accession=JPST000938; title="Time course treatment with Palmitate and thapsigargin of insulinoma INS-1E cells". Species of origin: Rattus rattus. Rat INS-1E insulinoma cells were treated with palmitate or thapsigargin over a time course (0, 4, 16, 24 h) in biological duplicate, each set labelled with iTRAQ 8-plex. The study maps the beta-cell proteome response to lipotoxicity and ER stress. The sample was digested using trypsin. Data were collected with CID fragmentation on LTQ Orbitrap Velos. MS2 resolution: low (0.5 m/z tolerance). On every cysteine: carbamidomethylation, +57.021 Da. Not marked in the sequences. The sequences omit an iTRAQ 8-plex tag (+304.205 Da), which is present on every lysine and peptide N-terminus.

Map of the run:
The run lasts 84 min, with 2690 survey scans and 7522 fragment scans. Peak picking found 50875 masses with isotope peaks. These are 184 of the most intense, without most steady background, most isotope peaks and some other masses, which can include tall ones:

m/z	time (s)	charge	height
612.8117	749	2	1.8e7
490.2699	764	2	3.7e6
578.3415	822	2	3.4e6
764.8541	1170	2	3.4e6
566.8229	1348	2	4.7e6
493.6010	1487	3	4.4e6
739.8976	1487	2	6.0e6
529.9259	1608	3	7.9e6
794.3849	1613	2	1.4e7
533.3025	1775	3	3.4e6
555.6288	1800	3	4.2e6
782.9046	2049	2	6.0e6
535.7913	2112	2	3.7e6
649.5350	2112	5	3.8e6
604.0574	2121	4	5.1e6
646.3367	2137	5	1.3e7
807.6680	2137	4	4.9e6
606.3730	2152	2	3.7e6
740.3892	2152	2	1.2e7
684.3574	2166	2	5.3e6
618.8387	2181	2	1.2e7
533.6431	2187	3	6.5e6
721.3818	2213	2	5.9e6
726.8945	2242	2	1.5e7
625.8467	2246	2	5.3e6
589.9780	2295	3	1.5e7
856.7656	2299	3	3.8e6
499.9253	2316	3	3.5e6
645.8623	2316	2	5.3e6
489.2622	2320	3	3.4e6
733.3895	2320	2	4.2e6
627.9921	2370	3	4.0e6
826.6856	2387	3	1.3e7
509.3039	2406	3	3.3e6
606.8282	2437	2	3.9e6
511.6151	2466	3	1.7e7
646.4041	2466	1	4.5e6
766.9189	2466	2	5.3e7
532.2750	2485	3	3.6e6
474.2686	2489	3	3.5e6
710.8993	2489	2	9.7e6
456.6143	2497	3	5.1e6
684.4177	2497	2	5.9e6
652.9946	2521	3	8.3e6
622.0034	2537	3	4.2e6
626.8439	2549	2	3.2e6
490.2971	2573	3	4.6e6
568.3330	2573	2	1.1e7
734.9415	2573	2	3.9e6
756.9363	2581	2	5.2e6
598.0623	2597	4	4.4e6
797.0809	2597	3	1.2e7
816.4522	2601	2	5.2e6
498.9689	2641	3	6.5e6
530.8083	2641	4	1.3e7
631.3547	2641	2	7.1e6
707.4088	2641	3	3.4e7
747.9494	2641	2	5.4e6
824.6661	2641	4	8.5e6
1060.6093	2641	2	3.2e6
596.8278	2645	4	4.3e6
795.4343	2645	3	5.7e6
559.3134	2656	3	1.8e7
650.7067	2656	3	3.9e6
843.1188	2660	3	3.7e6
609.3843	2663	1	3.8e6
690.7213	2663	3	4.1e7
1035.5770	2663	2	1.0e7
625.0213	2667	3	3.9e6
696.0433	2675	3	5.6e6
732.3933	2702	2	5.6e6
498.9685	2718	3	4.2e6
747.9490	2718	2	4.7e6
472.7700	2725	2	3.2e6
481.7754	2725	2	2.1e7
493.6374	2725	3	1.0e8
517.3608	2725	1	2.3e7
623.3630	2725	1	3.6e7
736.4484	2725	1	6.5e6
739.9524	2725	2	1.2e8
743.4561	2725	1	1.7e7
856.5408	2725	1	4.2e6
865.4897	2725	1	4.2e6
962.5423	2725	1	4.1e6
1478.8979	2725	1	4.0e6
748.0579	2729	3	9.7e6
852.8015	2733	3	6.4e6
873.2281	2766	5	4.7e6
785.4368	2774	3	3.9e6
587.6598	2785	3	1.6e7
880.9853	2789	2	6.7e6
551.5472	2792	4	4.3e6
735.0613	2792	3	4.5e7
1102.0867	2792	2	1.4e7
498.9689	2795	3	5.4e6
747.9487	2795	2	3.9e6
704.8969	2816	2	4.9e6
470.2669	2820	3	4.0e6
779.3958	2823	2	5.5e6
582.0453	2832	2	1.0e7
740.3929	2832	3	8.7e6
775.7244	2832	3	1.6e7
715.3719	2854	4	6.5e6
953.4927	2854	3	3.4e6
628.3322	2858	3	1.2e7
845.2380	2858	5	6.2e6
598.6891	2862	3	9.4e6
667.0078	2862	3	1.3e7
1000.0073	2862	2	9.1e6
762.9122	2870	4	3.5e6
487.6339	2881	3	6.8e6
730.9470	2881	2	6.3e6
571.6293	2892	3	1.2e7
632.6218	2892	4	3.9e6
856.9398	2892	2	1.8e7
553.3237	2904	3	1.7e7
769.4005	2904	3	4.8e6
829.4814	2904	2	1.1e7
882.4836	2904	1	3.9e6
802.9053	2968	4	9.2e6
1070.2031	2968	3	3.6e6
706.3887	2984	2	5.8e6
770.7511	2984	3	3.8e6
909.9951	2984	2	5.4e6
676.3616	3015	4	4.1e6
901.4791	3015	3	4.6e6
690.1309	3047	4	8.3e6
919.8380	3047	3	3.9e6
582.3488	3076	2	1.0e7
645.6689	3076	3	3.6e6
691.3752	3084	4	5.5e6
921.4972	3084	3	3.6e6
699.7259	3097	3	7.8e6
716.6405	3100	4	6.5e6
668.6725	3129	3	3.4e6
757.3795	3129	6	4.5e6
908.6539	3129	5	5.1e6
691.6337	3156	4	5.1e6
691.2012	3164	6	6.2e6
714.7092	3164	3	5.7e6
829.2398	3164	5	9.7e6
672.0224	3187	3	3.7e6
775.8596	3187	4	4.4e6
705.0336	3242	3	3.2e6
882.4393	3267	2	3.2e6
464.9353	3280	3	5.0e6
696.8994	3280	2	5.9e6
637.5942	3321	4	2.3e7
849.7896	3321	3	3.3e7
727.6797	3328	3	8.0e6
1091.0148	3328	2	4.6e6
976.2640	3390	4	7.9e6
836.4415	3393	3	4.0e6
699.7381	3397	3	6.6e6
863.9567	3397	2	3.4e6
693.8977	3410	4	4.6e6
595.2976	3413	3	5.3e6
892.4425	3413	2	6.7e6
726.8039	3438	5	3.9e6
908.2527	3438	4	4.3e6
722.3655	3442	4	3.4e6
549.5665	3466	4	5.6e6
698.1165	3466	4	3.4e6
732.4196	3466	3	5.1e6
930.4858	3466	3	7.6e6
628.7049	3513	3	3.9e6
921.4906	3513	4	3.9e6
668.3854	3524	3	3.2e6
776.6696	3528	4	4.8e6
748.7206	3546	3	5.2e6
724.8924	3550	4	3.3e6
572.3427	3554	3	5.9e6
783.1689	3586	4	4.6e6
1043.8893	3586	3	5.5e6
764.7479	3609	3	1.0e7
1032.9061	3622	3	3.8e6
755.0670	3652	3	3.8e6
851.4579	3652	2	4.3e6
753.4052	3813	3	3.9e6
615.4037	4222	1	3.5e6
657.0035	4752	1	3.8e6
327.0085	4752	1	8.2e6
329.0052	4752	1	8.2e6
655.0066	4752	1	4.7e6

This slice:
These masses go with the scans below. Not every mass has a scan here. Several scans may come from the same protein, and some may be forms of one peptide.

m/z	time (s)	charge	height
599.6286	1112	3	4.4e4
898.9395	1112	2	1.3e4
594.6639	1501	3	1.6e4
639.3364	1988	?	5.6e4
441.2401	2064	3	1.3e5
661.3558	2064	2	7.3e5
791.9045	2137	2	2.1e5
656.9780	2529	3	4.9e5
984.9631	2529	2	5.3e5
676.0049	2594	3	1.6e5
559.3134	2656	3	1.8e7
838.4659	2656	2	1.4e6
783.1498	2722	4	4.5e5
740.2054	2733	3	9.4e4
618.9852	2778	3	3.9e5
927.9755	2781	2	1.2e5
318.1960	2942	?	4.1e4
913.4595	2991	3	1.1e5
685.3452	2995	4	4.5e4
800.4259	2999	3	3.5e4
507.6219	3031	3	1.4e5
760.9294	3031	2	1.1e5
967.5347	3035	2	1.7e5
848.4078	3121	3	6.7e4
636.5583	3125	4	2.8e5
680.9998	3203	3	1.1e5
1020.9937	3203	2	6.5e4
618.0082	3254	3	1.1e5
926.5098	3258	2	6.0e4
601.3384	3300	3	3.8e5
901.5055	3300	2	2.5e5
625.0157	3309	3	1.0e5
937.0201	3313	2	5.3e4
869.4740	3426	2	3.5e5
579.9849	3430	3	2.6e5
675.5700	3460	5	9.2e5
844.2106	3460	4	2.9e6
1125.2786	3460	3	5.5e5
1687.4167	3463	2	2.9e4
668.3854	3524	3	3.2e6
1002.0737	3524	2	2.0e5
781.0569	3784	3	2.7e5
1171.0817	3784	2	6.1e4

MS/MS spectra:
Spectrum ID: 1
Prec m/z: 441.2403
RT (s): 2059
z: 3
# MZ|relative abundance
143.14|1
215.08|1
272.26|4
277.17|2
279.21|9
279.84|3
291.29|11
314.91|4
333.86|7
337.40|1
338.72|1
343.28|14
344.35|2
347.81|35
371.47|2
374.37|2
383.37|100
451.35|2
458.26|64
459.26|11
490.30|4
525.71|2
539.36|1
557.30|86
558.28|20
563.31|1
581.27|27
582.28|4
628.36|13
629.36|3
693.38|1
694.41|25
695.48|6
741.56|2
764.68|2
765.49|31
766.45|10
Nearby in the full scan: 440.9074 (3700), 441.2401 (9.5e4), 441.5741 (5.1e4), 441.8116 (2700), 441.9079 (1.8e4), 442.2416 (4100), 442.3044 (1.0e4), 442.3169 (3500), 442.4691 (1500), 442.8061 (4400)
Possible identities:
#1 EM[Oxidation]LAVDAPR | confident, 99%
Annotated peaks: 272.26 y_2+, 279.21 y_5++, 291.29 b_2++, 314.91 y_6++, 343.28 y_3+, 347.81 b_3++, 371.47 y_7++, 383.37 b_4++, 458.26 y_4+, 459.26 y_4+ M+1, 490.30 b_6++, 525.71 b_7++, 557.30 y_5+, 558.28 y_5+ M+1, 581.27 b_2+, 582.28 b_2+ M+1, 628.36 y_6+, 629.36 y_6+ M+1, 694.41 b_3+, 695.48 b_3+ M+1, 765.49 b_4+, 766.45 b_4+ M+1

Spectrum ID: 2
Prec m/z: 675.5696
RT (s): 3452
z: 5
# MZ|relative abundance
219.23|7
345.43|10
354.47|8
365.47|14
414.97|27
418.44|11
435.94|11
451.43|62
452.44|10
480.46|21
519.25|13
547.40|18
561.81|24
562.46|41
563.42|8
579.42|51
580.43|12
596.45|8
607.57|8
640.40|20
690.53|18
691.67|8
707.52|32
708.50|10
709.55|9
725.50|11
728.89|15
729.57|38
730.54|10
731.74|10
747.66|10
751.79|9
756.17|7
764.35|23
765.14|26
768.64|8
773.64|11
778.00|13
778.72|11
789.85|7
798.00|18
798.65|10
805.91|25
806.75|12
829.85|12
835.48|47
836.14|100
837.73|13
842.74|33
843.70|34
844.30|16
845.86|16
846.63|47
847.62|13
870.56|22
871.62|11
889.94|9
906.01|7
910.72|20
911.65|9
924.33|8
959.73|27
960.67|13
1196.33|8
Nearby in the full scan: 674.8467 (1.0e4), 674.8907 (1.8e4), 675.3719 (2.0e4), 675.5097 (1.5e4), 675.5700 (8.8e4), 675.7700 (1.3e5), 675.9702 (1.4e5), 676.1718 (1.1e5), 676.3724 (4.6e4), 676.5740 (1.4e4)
Possible identities:
#1 LELSVLYKEYAEDDNIYQQK | confident, 99%
Annotated peaks: 354.47 y_3++, 418.44 b_1+, 435.94 y_4++, 451.43 y_1+, 452.44 y_1+ M+1, 547.40 b_2+, 579.42 y_2+, 580.43 y_2+ M+1, 690.53 y_3-NH3+, 691.67 y_3-NH3+ M+1, 707.52 y_3+, 708.50 y_3+ M+1, 729.57 b_4-H2O+, 730.54 b_4-H2O+ M+1, 747.66 b_4+, 751.79 y_13+++, 764.35 y_10++, 778.00 b_8++, 842.74 b_9++, 843.70 y_15+++, 845.86 y_11++, 846.63 b_5+, 847.62 b_5+ M+1, 870.56 y_4+, 871.62 y_4+ M+1, 910.72 y_12++, 924.33 b_10++, 959.73 b_6+, 960.67 b_6+ M+1, 1196.33 b_15++

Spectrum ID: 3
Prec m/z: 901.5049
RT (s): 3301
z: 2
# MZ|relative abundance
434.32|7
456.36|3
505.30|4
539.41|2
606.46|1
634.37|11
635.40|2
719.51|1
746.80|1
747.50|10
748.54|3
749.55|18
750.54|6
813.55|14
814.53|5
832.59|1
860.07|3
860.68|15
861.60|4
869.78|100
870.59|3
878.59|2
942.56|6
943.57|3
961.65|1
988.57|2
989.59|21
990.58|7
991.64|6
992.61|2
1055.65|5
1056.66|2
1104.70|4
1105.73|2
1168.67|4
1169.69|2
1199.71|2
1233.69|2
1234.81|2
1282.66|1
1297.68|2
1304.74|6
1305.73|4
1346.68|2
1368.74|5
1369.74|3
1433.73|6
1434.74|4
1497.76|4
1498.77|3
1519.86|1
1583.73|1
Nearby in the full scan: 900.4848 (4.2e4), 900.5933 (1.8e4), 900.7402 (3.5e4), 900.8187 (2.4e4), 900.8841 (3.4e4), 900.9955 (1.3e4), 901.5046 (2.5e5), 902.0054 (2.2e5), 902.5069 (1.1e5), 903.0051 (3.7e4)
Possible identities:
#1 EAELLEPLM[Oxidation]PAIR | confident, 99%
Annotated peaks: 434.32 b_1+, 456.36 y_4+, 505.30 b_2+, 634.37 b_3+, 635.40 b_3+ M+1, 747.50 b_4+, 748.54 b_4+ M+1, 813.55 y_7+, 814.53 y_7+ M+1, 860.68 b_5+, 861.60 b_5+ M+1, 942.56 y_8+, 943.57 y_8+ M+1, 989.59 b_6+, 990.58 b_6+ M+1, 1055.65 y_9+, 1056.66 y_9+ M+1, 1168.67 y_10+, 1169.69 y_10+ M+1, 1199.71 b_8+, 1368.74 y_12+, 1369.74 y_12+ M+1

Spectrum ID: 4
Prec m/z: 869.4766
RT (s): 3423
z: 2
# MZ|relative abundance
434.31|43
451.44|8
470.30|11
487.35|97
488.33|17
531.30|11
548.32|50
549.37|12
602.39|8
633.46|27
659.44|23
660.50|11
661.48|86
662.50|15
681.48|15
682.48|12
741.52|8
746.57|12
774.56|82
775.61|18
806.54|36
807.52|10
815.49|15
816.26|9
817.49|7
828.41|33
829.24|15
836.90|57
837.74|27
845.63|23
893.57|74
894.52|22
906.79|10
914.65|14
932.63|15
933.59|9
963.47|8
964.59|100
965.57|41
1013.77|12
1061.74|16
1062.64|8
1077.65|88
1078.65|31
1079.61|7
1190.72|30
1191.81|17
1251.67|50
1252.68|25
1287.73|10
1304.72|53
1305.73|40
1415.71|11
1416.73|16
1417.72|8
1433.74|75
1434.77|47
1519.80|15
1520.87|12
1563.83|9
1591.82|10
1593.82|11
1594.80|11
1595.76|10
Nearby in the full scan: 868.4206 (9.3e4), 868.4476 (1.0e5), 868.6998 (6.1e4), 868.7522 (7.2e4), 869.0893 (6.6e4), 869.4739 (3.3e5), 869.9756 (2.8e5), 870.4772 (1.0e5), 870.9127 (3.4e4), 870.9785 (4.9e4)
Possible identities:
#1 ENLLASFGDNVVR | confident, 99%
Annotated peaks: 434.31 b_1+, 470.30 y_4-NH3+, 487.35 y_4+, 488.33 y_4+ M+1, 531.30 b_2-NH3+, 548.32 b_2+, 549.37 b_2+ M+1, 602.39 y_5+, 633.46 a_3+, 659.44 y_6+, 660.50 y_6+ M+1, 661.48 b_3+, 662.50 b_3+ M+1, 746.57 a_4+, 774.56 b_4+, 775.61 b_4+ M+1, 806.54 y_7+, 807.52 y_7+ M+1, 845.63 b_5+, 893.57 y_8+, 894.52 y_8+ M+1, 914.65 b_6-H2O+, 932.63 b_6+, 933.59 b_6+ M+1, 964.59 y_9+, 965.57 y_9+ M+1, 1061.74 b_7-H2O+, 1077.65 y_10+, 1078.65 y_10+ M+1, 1190.72 y_11+, 1191.81 y_11+ M+1, 1251.67 b_9+, 1252.68 b_9+ M+1, 1287.73 y_12-NH3+, 1304.72 y_12+, 1305.73 y_12+ M+1, 1563.83 b_12+

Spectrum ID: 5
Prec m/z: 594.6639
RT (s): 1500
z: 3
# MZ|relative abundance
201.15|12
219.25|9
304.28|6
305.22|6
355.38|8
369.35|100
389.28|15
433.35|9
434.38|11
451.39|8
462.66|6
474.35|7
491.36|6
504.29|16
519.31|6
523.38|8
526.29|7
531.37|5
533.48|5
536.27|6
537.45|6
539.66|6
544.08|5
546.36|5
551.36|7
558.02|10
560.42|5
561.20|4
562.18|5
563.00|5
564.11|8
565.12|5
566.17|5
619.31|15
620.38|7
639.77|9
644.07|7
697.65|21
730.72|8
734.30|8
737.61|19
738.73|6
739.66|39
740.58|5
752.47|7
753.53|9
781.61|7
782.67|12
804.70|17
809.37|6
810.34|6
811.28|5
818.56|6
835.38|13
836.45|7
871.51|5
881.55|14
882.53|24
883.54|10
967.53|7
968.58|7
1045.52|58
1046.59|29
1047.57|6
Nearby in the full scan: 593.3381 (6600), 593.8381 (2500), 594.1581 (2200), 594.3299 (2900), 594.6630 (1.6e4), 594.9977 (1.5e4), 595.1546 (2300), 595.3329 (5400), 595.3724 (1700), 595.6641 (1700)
Possible identities:
#1 KPITDDDVDR | confident, 98%
Annotated peaks: 369.35 b_1++, 389.28 y_3+, 474.35 b_3++, 504.29 y_4+, 523.38 y_9++, 619.31 y_5+, 620.38 y_5+ M+1, 639.77 b_6++, 697.65 b_7++, 734.30 y_6+, 737.61 b_1+, 738.73 b_1+ M+1, 804.70 b_9++, 835.38 y_7+, 836.45 y_7+ M+1, 1045.52 y_9+, 1046.59 y_9+ M+1

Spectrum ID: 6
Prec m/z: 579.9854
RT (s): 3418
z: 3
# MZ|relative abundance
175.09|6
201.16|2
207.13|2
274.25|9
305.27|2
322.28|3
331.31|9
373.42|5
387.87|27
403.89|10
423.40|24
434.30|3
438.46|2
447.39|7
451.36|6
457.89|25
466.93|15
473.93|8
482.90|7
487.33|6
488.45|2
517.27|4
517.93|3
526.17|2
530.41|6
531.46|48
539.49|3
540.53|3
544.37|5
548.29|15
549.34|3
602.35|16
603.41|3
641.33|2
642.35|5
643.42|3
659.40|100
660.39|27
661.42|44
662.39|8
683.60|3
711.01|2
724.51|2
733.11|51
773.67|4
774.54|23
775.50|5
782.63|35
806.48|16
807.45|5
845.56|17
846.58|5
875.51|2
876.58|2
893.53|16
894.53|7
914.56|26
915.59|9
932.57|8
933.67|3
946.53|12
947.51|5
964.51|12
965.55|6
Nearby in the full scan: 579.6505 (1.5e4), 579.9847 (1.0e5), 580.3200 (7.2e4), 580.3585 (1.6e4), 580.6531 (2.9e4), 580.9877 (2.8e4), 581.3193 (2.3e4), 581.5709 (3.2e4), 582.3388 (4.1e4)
The same neutral mass as scan 4, at another charge and at about the same time. The peaks in common include that scan's b_5+, b_6+, y_4+, y_5+, y_6+, y_7+, y_8+ and y_9+.
Possible identities:
#1 ENLLASFGDNVVR | confident, 99%
Annotated peaks: 175.09 y_1+, 274.25 y_2+, 331.31 b_3++, 373.42 y_3+, 387.87 b_4++, 403.89 y_7++, 423.40 b_5++, 434.30 b_1+, 447.39 y_8++, 457.89 b_6-H2O++, 466.93 b_6++, 482.90 y_9++, 487.33 y_4+, 488.45 y_4+ M+1, 531.46 b_7-H2O++, 539.49 y_10++, 540.53 b_7++, 548.29 b_2+, 549.34 b_2+ M+1, 602.35 y_5+, 603.41 y_5+ M+1, 642.35 y_6-NH3+, 659.40 y_6+, 660.39 y_6+ M+1, 661.42 b_3+, 662.39 b_3+ M+1, 733.11 b_11++, 774.54 b_4+, 775.50 b_4+ M+1, 782.63 b_12++, 806.48 y_7+, 807.45 y_7+ M+1, 845.56 b_5+, 846.58 b_5+ M+1, 875.51 y_8-H2O+, 893.53 y_8+, 894.53 y_8+ M+1, 914.56 b_6-H2O+, 915.59 b_6-H2O+ M+1, 932.57 b_6+, 933.67 b_6+ M+1, 946.53 y_9-H2O+, 964.51 y_9+, 965.55 y_9+ M+1

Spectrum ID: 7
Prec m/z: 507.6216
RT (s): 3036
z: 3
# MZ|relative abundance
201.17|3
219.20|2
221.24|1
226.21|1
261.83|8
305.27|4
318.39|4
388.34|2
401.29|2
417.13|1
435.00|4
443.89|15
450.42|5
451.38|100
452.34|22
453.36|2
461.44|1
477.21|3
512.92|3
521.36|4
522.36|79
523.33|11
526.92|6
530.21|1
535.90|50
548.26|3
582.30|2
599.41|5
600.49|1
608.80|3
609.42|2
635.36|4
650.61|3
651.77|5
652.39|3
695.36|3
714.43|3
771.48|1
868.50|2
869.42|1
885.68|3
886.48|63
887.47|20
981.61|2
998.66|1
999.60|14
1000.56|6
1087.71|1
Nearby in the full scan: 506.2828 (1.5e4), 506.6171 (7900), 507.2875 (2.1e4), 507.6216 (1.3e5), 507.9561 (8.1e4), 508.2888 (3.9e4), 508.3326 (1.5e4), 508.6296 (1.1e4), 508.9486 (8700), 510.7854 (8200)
Possible identities:
#1 FFDGDLAK | confident, 99%
Annotated peaks: 261.83 y_2++, 318.39 y_3++, 443.89 b_5++, 451.38 y_1+, 522.36 y_2+, 523.33 y_2+ M+1, 599.41 b_2+, 600.49 b_2+ M+1, 635.36 y_3+, 714.43 b_3+, 771.48 b_4+, 868.50 b_5-H2O+, 869.42 b_5-H2O+ M+1, 886.48 b_5+, 887.47 b_5+ M+1, 999.60 b_6+, 1000.56 b_6+ M+1

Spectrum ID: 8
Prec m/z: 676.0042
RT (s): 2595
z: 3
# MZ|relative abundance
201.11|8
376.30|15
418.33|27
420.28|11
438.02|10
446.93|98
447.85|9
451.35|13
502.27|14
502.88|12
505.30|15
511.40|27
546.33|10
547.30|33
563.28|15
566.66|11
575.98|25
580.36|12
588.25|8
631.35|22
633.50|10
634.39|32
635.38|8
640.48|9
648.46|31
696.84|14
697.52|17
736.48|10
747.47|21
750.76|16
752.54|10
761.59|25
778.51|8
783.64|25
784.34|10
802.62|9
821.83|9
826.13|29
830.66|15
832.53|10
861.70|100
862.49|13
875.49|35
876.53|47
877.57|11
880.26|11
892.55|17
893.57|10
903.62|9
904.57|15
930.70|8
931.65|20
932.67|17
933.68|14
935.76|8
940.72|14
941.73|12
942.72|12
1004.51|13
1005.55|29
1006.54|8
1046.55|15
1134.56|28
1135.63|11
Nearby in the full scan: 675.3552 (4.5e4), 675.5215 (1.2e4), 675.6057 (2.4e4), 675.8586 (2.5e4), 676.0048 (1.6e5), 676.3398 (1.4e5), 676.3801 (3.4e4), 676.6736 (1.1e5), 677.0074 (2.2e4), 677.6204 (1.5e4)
Possible identities:
#1 AEELEEEPFTERSR | confident, 99%
Annotated peaks: 376.30 b_1+, 418.33 y_3+, 446.93 y_7++, 505.30 b_2+, 511.40 y_8++, 547.30 y_4+, 575.98 y_9++, 631.35 y_5-NH3+ or y_10-H2O++, 634.39 b_3+, 635.38 b_3+ M+1, 640.48 y_10++, 648.46 y_5+, 696.84 y_11++, 747.47 b_4+, 761.59 y_12++, 826.13 y_13++, 875.49 y_7-NH3+, 876.53 b_5+, 877.57 b_5+ M+1, 892.55 y_7+, 893.57 y_7+ M+1, 1004.51 y_8-NH3+, 1005.55 b_6+, 1006.54 b_6+ M+1, 1134.56 b_7+, 1135.63 b_7+ M+1

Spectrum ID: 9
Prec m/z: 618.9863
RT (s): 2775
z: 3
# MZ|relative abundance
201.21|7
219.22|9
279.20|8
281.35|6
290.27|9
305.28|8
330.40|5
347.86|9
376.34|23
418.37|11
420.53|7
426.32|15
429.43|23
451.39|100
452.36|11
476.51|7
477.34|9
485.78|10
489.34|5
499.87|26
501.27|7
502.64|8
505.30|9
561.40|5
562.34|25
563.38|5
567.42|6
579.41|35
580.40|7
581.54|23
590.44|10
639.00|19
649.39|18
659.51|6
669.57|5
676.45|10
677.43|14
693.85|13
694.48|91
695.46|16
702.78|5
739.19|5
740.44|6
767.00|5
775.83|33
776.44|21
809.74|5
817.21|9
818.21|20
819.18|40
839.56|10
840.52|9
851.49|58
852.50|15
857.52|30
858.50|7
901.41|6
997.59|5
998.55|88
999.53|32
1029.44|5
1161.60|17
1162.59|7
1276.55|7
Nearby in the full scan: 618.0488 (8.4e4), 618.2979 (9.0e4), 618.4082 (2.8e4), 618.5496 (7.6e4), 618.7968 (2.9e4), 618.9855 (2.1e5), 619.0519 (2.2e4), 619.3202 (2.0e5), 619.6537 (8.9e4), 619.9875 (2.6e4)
Possible identities:
#1 ATGDW[Oxidation]FYDQK | fairly confident, 90%
Annotated peaks: 290.27 y_2++, 347.86 y_3++, 376.34 b_1+, 426.32 b_5++, 429.43 y_4++, 451.39 y_1+, 452.36 y_1+ M+1, 477.34 b_2+, 499.87 b_6++, 561.40 y_2-H2O+, 562.34 y_2-NH3+, 563.38 y_2-NH3+ M+1, 579.41 y_2+, 580.40 y_2+ M+1, 581.54 b_7++, 639.00 b_8++, 649.39 b_4+, 676.45 y_3-H2O+, 677.43 y_3-NH3+, 693.85 b_9-H2O++, 694.48 y_3+, 695.46 y_3+ M+1, 740.44 y_9++, 839.56 y_4-H2O+, 851.49 b_5+, 852.50 b_5+ M+1, 857.52 y_4+, 858.50 y_4+ M+1, 998.55 b_6+, 999.53 b_6+ M+1, 1161.60 b_7+, 1162.59 b_7+ M+1, 1276.55 b_8+

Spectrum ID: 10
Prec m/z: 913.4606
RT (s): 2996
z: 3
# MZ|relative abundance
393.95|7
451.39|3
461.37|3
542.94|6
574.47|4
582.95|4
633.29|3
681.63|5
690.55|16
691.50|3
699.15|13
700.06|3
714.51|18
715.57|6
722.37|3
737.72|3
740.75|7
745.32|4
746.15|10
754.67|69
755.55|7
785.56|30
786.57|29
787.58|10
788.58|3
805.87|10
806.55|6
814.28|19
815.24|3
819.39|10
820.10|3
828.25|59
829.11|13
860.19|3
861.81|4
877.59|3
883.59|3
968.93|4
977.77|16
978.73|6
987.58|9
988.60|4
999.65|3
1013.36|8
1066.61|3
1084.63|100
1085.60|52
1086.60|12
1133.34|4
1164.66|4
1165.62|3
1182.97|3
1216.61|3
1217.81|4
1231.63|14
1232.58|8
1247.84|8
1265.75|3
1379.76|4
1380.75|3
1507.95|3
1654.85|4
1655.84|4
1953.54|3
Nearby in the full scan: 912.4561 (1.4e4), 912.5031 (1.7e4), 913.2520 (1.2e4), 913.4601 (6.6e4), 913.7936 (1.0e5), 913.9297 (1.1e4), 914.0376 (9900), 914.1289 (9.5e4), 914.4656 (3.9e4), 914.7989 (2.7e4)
Possible identities:
#1 RLPDGSSFTNQFPSDAPLEEAR | confident, 99%
Annotated peaks: 461.37 b_1+, 542.94 y_10++, 574.47 b_2+, 582.95 b_8++, 690.55 b_10++, 714.51 y_6+, 715.57 y_6+ M+1, 737.72 y_13++, 754.67 b_11++, 785.56 y_7+, 819.39 b_12-H2O++ or b_12-NH3++, 828.25 b_12++, 883.59 y_8-NH3+, 977.77 b_15++, 987.58 y_9+, 988.60 y_9+ M+1, 999.65 b_7-H2O+, 1013.36 b_16++, 1066.61 y_10-H2O+, 1084.63 y_10+, 1085.60 y_10+ M+1, 1164.66 b_8+, 1165.62 b_8+ M+1, 1182.97 b_19++, 1231.63 y_11+, 1232.58 y_11+ M+1, 1265.75 b_9+, 1379.76 b_10+, 1380.75 b_10+ M+1, 1507.95 b_11+, 1654.85 b_12+, 1655.84 b_12+ M+1

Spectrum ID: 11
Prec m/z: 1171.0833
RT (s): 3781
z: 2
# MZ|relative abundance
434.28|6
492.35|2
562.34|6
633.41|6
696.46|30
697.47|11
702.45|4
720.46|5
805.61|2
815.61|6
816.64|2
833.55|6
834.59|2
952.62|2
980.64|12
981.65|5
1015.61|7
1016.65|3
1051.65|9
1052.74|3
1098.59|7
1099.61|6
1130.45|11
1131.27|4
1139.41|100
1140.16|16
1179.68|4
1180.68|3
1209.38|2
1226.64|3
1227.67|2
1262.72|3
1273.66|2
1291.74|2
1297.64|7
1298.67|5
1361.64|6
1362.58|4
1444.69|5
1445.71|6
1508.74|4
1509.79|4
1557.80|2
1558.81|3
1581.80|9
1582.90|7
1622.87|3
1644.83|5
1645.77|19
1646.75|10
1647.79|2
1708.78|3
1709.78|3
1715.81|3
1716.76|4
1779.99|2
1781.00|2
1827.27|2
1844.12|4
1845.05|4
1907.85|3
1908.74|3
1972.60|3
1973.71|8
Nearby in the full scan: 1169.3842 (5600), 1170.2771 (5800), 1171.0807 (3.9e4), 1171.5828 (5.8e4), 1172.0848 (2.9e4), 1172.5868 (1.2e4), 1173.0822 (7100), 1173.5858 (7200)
Possible identities:
#1 EQASLFAQM[Oxidation]GFDGFFLGR | confident, 99%
Annotated peaks: 434.28 b_1+, 492.35 y_4+, 562.34 b_2+, 633.41 b_3+, 696.46 y_6+, 697.47 y_6+ M+1, 702.45 b_4-H2O+, 720.46 b_4+, 805.61 a_5+, 815.61 b_5-H2O+, 833.55 b_5+, 834.59 b_5+ M+1, 952.62 a_6+, 980.64 b_6+, 981.65 b_6+ M+1, 1015.61 y_9+, 1016.65 y_9+ M+1, 1051.65 b_7+, 1052.74 b_7+ M+1, 1179.68 b_8+, 1180.68 b_8+ M+1, 1273.66 y_11-NH3+, 1361.64 y_12+, 1362.58 y_12+ M+1, 1508.74 y_13+, 1509.79 y_13+ M+1, 1645.77 b_12+, 1646.75 b_12+ M+1, 1708.78 y_15+, 1709.78 y_15+ M+1, 1779.99 y_16+, 1781.00 y_16+ M+1, 1907.85 y_17+, 1908.74 y_17+ M+1

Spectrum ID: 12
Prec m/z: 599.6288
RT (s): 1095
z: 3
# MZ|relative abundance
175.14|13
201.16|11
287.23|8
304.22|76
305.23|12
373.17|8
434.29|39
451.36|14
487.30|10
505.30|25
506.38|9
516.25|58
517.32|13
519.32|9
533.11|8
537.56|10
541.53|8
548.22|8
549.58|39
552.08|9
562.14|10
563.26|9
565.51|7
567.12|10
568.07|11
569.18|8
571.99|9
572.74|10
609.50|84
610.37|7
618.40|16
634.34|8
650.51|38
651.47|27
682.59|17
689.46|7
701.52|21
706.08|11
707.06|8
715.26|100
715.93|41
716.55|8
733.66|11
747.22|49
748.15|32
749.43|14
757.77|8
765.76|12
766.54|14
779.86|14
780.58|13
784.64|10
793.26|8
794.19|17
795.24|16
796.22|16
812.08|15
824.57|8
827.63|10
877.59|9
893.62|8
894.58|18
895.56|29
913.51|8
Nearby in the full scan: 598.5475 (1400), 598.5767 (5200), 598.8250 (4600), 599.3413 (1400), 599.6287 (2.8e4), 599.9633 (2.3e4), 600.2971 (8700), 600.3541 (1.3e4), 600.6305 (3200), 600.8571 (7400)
Possible identities:
#1 EALAQREDM[Oxidation]EER | confident, 99%
Annotated peaks: 175.14 y_1+, 287.23 y_2-NH3+, 304.22 y_2+, 434.29 b_1+, 487.30 b_6++ or b_2-H2O+, 505.30 b_2+, 506.38 b_2+ M+1, 552.08 b_7++, 609.50 b_8++, 618.40 b_3+, 682.59 y_11++, 689.46 b_4+, 747.22 b_10++, 812.08 b_11++, 824.57 y_6+

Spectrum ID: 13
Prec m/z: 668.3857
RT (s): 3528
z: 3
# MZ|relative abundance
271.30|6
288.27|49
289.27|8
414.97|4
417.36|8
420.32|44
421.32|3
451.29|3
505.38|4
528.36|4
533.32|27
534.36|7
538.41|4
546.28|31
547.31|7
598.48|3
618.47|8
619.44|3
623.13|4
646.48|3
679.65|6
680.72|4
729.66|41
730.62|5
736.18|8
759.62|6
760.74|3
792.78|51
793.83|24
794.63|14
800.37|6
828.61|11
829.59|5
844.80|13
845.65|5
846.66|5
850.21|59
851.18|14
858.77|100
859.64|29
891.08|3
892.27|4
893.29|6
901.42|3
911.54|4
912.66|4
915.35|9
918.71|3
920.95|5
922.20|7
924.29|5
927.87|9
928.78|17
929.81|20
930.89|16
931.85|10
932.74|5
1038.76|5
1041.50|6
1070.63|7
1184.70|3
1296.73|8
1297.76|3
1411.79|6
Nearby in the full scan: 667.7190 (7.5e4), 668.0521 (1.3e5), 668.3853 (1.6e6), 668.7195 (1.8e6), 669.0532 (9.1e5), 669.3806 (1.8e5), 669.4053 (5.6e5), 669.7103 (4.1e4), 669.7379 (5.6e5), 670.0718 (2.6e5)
Possible identities:
#1 DLILSVLQRDEELR | confident, 99%
Annotated peaks: 271.30 y_2-NH3+, 288.27 y_2+, 417.36 y_3+, 420.32 b_1+, 421.32 b_1+ M+1, 505.38 a_2+, 528.36 y_4-H2O+, 533.32 b_2+, 534.36 b_2+ M+1, 546.28 y_4+, 547.31 y_4+ M+1, 618.47 a_3+, 623.13 y_10++, 646.48 b_3+, 679.65 y_11++, 729.66 b_10++, 736.18 y_12++, 759.62 b_4+, 760.74 b_4+ M+1, 792.78 y_13++, 828.61 b_5-H2O+, 829.59 b_5-H2O+ M+1, 858.77 b_12++, 915.35 b_13++

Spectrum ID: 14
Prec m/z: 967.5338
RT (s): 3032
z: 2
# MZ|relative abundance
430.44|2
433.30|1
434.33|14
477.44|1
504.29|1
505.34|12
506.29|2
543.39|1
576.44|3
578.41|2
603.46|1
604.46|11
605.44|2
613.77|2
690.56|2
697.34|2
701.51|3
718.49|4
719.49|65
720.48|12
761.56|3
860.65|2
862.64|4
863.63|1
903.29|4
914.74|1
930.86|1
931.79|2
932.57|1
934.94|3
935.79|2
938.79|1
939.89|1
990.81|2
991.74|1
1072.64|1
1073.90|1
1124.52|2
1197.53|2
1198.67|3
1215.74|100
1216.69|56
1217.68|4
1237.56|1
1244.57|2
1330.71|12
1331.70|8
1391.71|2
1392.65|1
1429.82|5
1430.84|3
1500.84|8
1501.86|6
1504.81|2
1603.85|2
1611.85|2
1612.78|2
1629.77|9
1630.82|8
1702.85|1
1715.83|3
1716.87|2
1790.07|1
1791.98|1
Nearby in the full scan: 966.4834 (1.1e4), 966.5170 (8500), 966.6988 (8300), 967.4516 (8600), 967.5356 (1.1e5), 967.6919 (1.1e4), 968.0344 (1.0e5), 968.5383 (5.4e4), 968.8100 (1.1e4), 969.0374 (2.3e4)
Possible identities:
#1 EAVDPQQTAFIVVGR | confident, 99%
Annotated peaks: 430.44 y_4+, 434.33 b_1+, 505.34 b_2+, 506.29 b_2+ M+1, 543.39 y_5+, 576.44 a_3+, 604.46 b_3+, 605.44 b_3+ M+1, 690.56 y_6+, 701.51 b_4-H2O+, 719.49 b_4+, 720.48 b_4+ M+1, 761.56 y_7+, 862.64 y_8+, 863.63 y_8+ M+1, 990.81 y_9+, 991.74 y_9+ M+1, 1072.64 b_7+, 1198.67 y_11-NH3+, 1215.74 y_11+, 1216.69 y_11+ M+1, 1330.71 y_12+, 1331.70 y_12+ M+1, 1391.71 b_10+, 1392.65 b_10+ M+1, 1429.82 y_13+, 1430.84 y_13+ M+1, 1500.84 y_14+, 1501.86 y_14+ M+1, 1504.81 b_11+

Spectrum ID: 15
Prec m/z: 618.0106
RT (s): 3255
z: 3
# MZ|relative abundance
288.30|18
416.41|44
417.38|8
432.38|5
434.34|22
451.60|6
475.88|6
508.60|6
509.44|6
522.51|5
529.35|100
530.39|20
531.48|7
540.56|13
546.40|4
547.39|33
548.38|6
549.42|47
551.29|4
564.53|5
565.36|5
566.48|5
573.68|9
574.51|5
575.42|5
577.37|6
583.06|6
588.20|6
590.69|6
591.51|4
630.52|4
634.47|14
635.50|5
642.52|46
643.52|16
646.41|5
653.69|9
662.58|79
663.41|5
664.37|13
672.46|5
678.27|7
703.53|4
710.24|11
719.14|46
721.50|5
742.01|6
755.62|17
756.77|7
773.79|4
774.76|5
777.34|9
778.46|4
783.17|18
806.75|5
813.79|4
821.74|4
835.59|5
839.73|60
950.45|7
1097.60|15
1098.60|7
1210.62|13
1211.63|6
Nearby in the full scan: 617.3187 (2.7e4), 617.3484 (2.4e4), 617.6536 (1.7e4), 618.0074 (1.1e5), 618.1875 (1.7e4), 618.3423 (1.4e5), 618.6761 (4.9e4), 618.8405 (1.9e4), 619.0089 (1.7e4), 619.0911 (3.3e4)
Possible identities:
#1 ELSSNDM[Oxidation]LLLQLR | confident, 99%
Annotated peaks: 288.30 y_2+, 416.41 y_3+, 417.38 y_3+ M+1, 434.34 b_1+, 475.88 b_6++, 529.35 y_4+, 530.39 y_4+ M+1, 540.56 b_7-H2O++, 547.39 b_2+, 548.38 b_2+ M+1, 549.42 b_7++, 566.48 y_9++, 634.47 b_3+, 635.50 b_3+ M+1, 642.52 y_5+, 643.52 y_5+ M+1, 653.69 y_11++ or b_9-H2O++, 662.58 b_9++, 703.53 b_4-H2O+, 710.24 y_12++ or b_10-H2O++, 719.14 b_10++, 721.50 b_4+, 755.62 y_6+, 756.77 y_6+ M+1, 783.17 b_11++, 835.59 b_5+, 839.73 b_12++, 1097.60 b_7+, 1098.60 b_7+ M+1, 1210.62 b_8+, 1211.63 b_8+ M+1

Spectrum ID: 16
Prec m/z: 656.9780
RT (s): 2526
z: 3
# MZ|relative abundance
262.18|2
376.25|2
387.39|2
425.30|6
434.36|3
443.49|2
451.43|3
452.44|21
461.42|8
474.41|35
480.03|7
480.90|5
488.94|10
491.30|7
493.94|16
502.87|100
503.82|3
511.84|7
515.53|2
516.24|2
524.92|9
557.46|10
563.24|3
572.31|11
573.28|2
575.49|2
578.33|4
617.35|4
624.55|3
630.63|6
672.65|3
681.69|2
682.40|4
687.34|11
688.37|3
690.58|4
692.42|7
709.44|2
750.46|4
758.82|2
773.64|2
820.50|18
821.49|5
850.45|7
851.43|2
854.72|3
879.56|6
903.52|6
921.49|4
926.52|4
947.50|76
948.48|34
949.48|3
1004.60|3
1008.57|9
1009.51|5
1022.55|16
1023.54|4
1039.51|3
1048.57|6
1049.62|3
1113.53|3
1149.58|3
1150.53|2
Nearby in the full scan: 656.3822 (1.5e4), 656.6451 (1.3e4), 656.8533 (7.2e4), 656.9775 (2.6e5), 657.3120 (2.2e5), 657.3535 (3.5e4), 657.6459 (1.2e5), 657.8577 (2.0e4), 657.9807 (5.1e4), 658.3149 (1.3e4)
Possible identities:
#1 GESGGQTTPYDFYSR | confident, 99%
Annotated peaks: 262.18 y_2+, 425.30 y_3+, 452.44 b_7-H2O++, 461.42 b_7++, 474.41 y_7++, 491.30 b_2+, 502.87 b_8-H2O++, 511.84 b_8++, 524.92 y_8++, 572.31 y_4+, 573.28 y_4+ M+1, 575.49 y_9++, 578.33 b_3+, 617.35 b_4-H2O+, 687.34 y_5+, 688.37 y_5+ M+1, 692.42 b_5+, 820.50 b_6+, 821.49 b_6+ M+1, 850.45 y_6+, 851.43 y_6+ M+1, 903.52 b_7-H2O+, 921.49 b_7+, 947.50 y_7+, 948.48 y_7+ M+1, 1004.60 b_8-H2O+, 1022.55 b_8+, 1023.54 b_8+ M+1, 1048.57 y_8+, 1049.62 y_8+ M+1, 1149.58 y_9+, 1150.53 y_9+ M+1

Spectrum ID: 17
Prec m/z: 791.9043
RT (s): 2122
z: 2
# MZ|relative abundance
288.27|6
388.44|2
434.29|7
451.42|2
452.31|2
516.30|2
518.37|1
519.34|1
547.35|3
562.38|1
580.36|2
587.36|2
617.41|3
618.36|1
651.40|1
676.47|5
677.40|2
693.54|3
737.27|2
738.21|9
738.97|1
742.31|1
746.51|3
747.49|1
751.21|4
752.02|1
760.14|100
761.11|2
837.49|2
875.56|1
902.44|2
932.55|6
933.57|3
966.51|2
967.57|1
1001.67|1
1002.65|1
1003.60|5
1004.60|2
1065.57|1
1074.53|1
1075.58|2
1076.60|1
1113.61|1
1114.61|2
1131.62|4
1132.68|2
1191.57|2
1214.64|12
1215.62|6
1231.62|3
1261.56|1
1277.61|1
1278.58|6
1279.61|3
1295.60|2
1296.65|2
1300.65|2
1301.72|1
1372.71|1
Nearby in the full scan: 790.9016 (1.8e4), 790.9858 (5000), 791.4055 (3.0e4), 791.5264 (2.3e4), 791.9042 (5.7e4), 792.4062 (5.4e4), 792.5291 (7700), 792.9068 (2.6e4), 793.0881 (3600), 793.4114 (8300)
Possible identities:
#1 M[Oxidation]QAGEEVTELR | confident, 99%
Annotated peaks: 288.27 y_2+, 452.31 b_1+, 518.37 y_4+, 617.41 y_5+, 618.36 y_5+ M+1, 746.51 y_6+, 747.49 y_6+ M+1, 837.49 b_5+, 932.55 y_8+, 933.57 y_8+ M+1, 966.51 b_6+, 967.57 b_6+ M+1, 1003.60 y_9+, 1004.60 y_9+ M+1, 1065.57 b_7+, 1114.61 y_10-NH3+, 1131.62 y_10+, 1132.68 y_10+ M+1, 1278.58 b_9-NH3+, 1279.61 b_9-NH3+ M+1, 1295.60 b_9+, 1296.65 b_9+ M+1

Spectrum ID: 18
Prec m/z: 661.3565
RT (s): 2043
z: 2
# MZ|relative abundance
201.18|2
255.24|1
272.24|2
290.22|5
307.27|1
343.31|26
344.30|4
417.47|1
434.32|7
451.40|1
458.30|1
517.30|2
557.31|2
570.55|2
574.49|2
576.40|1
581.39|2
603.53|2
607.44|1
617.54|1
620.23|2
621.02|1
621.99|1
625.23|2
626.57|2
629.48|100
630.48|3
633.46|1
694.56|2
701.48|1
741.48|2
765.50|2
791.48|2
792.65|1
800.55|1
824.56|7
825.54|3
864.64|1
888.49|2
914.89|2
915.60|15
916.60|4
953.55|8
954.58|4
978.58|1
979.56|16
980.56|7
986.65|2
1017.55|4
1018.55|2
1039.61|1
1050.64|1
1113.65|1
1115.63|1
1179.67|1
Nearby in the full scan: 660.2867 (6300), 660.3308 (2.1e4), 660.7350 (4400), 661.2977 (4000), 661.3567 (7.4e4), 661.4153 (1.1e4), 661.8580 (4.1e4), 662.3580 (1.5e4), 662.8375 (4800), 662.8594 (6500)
Possible identities:
#1 EM[Oxidation]LAVDAPR | confident, 99%
Annotated peaks: 343.31 y_3+, 434.32 b_1+, 741.48 y_7+, 888.49 y_8+, 979.56 b_6+, 980.56 b_6+ M+1

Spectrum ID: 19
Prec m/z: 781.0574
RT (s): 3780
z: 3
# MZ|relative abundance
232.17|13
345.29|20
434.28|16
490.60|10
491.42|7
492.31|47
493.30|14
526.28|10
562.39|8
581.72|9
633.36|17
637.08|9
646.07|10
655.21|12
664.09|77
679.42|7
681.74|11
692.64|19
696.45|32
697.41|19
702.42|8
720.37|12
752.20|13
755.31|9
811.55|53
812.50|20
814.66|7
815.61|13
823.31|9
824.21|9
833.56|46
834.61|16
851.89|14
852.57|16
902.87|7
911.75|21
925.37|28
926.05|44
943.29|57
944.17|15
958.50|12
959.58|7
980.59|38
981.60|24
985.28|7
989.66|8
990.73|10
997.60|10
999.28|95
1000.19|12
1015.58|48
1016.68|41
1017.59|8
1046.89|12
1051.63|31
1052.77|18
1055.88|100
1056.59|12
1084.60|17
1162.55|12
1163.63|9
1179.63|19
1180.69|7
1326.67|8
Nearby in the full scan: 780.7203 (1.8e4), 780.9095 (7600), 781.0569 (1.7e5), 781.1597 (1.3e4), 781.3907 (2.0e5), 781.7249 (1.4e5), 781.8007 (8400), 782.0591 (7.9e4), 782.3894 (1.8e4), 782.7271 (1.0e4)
Same neutral mass as scan 11, at another charge and at about the same time. The peaks in common include scan 11's b_4+, b_5+, b_6+, b_7+, b_8+, y_4+, y_6+ and y_9+.
Possible identities:
#1 EQASLFAQM[Oxidation]GFDGFFLGR | confident, 99%
Annotated peaks: 232.17 y_2+, 345.29 y_3+, 434.28 b_1+, 492.31 y_4+, 493.30 y_4+ M+1, 562.39 b_2+, 581.72 y_10++, 633.36 b_3+, 646.07 y_11++, 664.09 b_9++, 679.42 y_6-NH3+, 681.74 y_12++, 692.64 b_10++, 696.45 y_6+, 702.42 b_4-H2O+, 720.37 b_4+, 755.31 y_13++, 811.55 y_7+ or y_14++, 814.66 b_12-H2O++, 823.31 b_12++, 833.56 b_5+, 834.61 b_5+ M+1, 851.89 b_13++, 925.37 b_14++, 958.50 y_8+, 959.58 y_8+ M+1, 980.59 b_6+, 981.60 b_6+ M+1, 999.28 b_15++, 1015.58 y_9+, 1051.63 b_7+, 1052.77 b_7+ M+1, 1055.88 b_16++, 1162.55 y_10+, 1163.63 y_10+ M+1, 1179.63 b_8+, 1180.69 b_8+ M+1, 1326.67 b_9+

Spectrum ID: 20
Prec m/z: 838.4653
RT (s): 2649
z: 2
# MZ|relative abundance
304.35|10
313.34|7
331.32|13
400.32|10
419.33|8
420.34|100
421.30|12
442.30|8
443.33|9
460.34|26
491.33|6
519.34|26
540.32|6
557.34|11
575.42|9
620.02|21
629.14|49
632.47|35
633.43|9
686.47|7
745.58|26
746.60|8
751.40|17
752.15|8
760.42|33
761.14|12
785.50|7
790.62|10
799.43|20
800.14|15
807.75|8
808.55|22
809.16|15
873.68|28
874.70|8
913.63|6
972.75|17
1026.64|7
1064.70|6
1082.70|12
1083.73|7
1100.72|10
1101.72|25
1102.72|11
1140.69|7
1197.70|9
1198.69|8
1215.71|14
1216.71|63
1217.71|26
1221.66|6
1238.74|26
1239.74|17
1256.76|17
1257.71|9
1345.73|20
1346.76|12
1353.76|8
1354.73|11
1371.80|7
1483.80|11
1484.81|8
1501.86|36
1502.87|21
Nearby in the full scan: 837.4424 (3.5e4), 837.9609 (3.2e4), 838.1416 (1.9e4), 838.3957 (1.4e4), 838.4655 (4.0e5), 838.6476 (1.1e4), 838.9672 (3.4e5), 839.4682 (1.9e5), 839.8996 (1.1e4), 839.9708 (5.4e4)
Possible identities:
#1 DVLLQVEDERR | confident, 99%
Annotated peaks: 313.34 y_2-H2O+, 331.32 y_2+, 420.34 b_1+, 421.30 b_1+ M+1, 442.30 y_3-H2O+, 443.33 y_3-NH3+, 460.34 y_3+, 491.33 a_2+, 519.34 b_2+, 557.34 y_4-H2O+, 575.42 y_4+, 620.02 y_10-H2O++, 629.14 y_10++, 632.47 b_3+, 633.43 b_3+ M+1, 686.47 y_5-H2O+, 745.58 b_4+, 746.60 b_4+ M+1, 785.50 y_6-H2O+, 873.68 b_5+, 874.70 b_5+ M+1, 913.63 y_7-H2O+, 972.75 b_6+, 1026.64 y_8-H2O+, 1101.72 b_7+, 1102.72 b_7+ M+1, 1140.69 y_9-NH3+, 1216.71 b_8+, 1217.71 b_8+ M+1, 1238.74 y_10-H2O+, 1256.76 y_10+, 1257.71 y_10+ M+1, 1345.73 b_9+, 1346.76 b_9+ M+1, 1483.80 b_10-H2O+, 1501.86 b_10+, 1502.87 b_10+ M+1

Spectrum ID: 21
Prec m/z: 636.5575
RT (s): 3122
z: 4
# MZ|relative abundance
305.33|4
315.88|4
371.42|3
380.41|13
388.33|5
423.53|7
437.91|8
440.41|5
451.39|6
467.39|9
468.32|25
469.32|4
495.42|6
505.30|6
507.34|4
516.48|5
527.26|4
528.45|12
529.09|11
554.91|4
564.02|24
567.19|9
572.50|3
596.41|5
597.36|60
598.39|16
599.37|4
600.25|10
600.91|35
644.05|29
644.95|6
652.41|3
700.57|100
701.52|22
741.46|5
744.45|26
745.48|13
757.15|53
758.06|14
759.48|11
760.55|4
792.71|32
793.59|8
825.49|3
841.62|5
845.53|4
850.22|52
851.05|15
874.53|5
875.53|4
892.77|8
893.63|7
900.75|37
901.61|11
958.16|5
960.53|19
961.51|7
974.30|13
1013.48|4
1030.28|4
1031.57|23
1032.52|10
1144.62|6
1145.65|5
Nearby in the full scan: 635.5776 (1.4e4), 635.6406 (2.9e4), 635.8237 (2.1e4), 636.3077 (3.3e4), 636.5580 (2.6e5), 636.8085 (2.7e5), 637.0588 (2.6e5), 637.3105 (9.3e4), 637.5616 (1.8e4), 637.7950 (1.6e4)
Possible identities:
#1 YEFTDALLCHDDELEGRR | confident, 99%
Annotated peaks: 315.88 y_5++, 380.41 y_6++, 388.33 y_3+, 437.91 y_7++, 440.41 a_1+, 467.39 y_11+++, 468.32 b_1+, 469.32 b_1+ M+1, 495.42 y_8++, 564.02 y_9++, 567.19 y_14+++, 597.36 b_2+, 598.39 b_2+ M+1, 600.91 y_15+++, 644.05 y_10++, 700.57 y_11++, 741.46 y_6-H2O+, 744.45 b_3+, 745.48 b_3+ M+1, 757.15 y_12++, 759.48 y_6+, 760.55 y_6+ M+1, 792.71 y_13++, 845.53 b_4+, 850.22 y_14++, 874.53 y_7+, 875.53 y_7+ M+1, 892.77 b_12++, 900.75 y_15++, 960.53 b_5+, 961.51 b_5+ M+1, 974.30 y_16++, 1031.57 b_6+, 1032.52 b_6+ M+1, 1144.62 b_7+, 1145.65 b_7+ M+1

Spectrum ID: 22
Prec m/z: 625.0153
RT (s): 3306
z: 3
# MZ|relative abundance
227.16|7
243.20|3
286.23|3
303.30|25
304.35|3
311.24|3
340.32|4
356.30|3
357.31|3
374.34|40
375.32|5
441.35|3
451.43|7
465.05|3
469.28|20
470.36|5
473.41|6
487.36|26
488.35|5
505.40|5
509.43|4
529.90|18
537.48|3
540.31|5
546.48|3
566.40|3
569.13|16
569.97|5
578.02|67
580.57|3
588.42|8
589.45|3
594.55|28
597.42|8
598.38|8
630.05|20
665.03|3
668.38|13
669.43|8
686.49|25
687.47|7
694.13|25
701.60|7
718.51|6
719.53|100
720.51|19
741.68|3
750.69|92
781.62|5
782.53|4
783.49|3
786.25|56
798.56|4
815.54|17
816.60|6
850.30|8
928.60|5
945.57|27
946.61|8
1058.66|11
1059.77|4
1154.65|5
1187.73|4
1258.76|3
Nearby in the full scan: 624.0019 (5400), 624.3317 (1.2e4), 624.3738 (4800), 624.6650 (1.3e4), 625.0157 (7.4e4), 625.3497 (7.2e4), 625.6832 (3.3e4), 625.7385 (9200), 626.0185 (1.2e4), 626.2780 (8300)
Possible identities:
#1 AETLPEIEAQLAQR | confident, 99%
Annotated peaks: 286.23 y_2-NH3+, 303.30 y_2+, 356.30 y_3-H2O+, 357.31 y_3-NH3+, 374.34 y_3+, 375.32 y_3+ M+1, 465.05 y_8++, 469.28 y_4-H2O+, 487.36 y_4+, 488.35 y_4+ M+1, 505.40 b_2+, 569.13 y_10-H2O++, 578.02 y_10++, 588.42 b_3-H2O+, 589.45 b_3-H2O+ M+1, 594.55 b_8++, 597.42 y_5-H2O+, 630.05 b_9++, 668.38 y_6-H2O+, 686.49 y_6+, 687.47 y_6+ M+1, 694.13 b_10++, 719.53 b_4+, 720.51 b_4+ M+1, 750.69 b_11++, 786.25 b_12++, 815.54 y_7+, 928.60 y_8+, 945.57 b_6+, 946.61 b_6+ M+1, 1058.66 b_7+, 1059.77 b_7+ M+1, 1154.65 y_10+, 1187.73 b_8+, 1258.76 b_9+

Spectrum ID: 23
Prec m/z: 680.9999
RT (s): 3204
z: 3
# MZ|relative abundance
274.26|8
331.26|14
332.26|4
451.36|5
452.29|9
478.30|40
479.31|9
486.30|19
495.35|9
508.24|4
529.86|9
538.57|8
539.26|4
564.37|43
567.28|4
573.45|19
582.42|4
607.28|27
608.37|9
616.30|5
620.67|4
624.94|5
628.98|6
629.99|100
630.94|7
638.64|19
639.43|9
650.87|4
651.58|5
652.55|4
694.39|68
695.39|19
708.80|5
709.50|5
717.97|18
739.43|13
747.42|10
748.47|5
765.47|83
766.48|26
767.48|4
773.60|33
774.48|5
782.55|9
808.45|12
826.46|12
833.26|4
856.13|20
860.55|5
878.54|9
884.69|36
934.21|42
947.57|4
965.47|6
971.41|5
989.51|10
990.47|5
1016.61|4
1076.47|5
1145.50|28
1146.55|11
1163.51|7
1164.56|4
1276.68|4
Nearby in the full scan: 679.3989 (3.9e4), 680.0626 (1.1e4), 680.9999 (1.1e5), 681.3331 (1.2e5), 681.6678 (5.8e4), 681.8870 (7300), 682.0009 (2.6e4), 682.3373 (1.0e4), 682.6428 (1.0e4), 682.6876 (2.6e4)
Possible identities:
#1 M[Oxidation]DATSYSSIASEFGVR | confident, 99%
Annotated peaks: 274.26 y_2+, 331.26 y_3+, 452.29 b_1+, 478.30 y_4+, 479.31 y_4+ M+1, 495.35 b_6++, 567.28 b_2+, 573.45 b_8-H2O++, 582.42 b_8++, 607.28 y_5+, 629.99 b_9-H2O++, 694.39 y_6+, 695.39 y_6+ M+1, 717.97 b_11++, 739.43 b_4+, 747.42 y_7-H2O+, 765.47 y_7+, 766.48 y_7+ M+1, 773.60 b_12-H2O++, 782.55 b_12++, 808.45 b_5-H2O+, 826.46 b_5+, 856.13 b_13++, 860.55 y_8-H2O+, 878.54 y_8+, 884.69 b_14++, 934.21 b_15++, 947.57 y_9-H2O+, 965.47 y_9+, 971.41 b_6-H2O+, 989.51 b_6+, 990.47 b_6+ M+1, 1076.47 b_7+, 1145.50 b_8-H2O+, 1146.55 b_8-H2O+ M+1, 1163.51 b_8+, 1164.56 b_8+ M+1, 1276.68 b_9+

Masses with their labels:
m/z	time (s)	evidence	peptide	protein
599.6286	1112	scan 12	EALAQREDM[Oxidation]EER	Ppfia3
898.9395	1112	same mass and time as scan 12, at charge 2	EALAQREDM[Oxidation]EER	Ppfia3
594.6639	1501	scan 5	KPITDDDVDR	Copb1
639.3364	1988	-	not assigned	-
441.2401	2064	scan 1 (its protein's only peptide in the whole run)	EM[Oxidation]LAVDAPR	Ide (rests on one peptide)
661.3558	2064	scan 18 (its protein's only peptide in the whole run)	EM[Oxidation]LAVDAPR	Ide (rests on one peptide)
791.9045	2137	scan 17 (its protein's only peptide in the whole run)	M[Oxidation]QAGEEVTELR	Rbm26 (rests on one peptide)
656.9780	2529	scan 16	GESGGQTTPYDFYSR	Pbld
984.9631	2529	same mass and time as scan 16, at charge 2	GESGGQTTPYDFYSR	Pbld
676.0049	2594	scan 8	AEELEEEPFTERSR	Thrap3
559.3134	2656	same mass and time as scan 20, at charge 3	DVLLQVEDERR	Myh9
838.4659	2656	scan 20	DVLLQVEDERR	Myh9
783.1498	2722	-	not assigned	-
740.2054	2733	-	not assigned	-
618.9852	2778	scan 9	ATGDW[Oxidation]FYDQK	Sytl4
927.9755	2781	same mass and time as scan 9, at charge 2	ATGDW[Oxidation]FYDQK	Sytl4
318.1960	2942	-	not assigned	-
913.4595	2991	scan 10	RLPDGSSFTNQFPSDAPLEEAR	Ubxn4
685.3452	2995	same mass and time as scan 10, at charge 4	RLPDGSSFTNQFPSDAPLEEAR	Ubxn4
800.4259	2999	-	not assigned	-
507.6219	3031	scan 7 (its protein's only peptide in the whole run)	FFDGDLAK	Gnpda1 (rests on one peptide)
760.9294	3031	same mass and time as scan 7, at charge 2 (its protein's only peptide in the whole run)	FFDGDLAK	Gnpda1 (rests on one peptide)
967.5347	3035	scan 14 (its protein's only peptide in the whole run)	EAVDPQQTAFIVVGR	Pgm3 (rests on one peptide)
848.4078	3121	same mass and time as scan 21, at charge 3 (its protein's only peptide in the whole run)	YEFTDALLCHDDELEGRR	Ogfod1 (rests on one peptide)
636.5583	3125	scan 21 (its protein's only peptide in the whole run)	YEFTDALLCHDDELEGRR	Ogfod1 (rests on one peptide)
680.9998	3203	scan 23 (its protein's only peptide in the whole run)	M[Oxidation]DATSYSSIASEFGVR	Tmx3 (rests on one peptide)
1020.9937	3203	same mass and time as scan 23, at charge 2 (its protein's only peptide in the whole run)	M[Oxidation]DATSYSSIASEFGVR	Tmx3 (rests on one peptide)
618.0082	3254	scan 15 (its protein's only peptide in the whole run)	ELSSNDM[Oxidation]LLLQLR	Arl14ep (rests on one peptide)
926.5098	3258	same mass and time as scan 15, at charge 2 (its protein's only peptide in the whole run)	ELSSNDM[Oxidation]LLLQLR	Arl14ep (rests on one peptide)
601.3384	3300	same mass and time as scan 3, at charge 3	EAELLEPLM[Oxidation]PAIR	Copb1
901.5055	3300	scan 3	EAELLEPLM[Oxidation]PAIR	Copb1
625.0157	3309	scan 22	AETLPEIEAQLAQR	Ppfia3
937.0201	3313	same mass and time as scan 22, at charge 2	AETLPEIEAQLAQR	Ppfia3
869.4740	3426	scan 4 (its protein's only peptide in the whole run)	ENLLASFGDNVVR	Jmjd8 (rests on one peptide)
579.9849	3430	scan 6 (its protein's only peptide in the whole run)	ENLLASFGDNVVR	Jmjd8 (rests on one peptide)
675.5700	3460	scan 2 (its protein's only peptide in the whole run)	LELSVLYKEYAEDDNIYQQK	Otub1 (rests on one peptide)
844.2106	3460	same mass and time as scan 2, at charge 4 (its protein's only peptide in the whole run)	LELSVLYKEYAEDDNIYQQK	Otub1 (rests on one peptide)
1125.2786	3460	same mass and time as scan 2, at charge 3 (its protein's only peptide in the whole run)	LELSVLYKEYAEDDNIYQQK	Otub1 (rests on one peptide)
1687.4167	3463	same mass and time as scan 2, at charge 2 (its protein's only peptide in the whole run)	LELSVLYKEYAEDDNIYQQK	Otub1 (rests on one peptide)
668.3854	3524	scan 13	DLILSVLQRDEELR	Sytl4
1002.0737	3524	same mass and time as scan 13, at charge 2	DLILSVLQRDEELR	Sytl4
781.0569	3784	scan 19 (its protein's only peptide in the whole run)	EQASLFAQM[Oxidation]GFDGFFLGR	Man2b1 (rests on one peptide)
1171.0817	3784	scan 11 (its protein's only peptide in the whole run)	EQASLFAQM[Oxidation]GFDGFFLGR	Man2b1 (rests on one peptide)

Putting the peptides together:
- Scans 3 and 5: 2 peptides of Coatomer subunit beta (Copb1, P23514, Rattus norvegicus). These scans cover residues 129-141 and 603-612 of its 953 residues.
- Scans 9 and 13: 2 peptides of Synaptotagmin-like protein 4 (Sytl4, Q8VHQ7, Rattus norvegicus). These scans cover residues 16-29 and 114-123 of its 672 residues.
- Scans 12 and 22: 2 peptides of Liprin-alpha-3 (Ppfia3, Q91Z79, Rattus norvegicus). These scans cover residues 293-304 and 368-381 of its 1192 residues.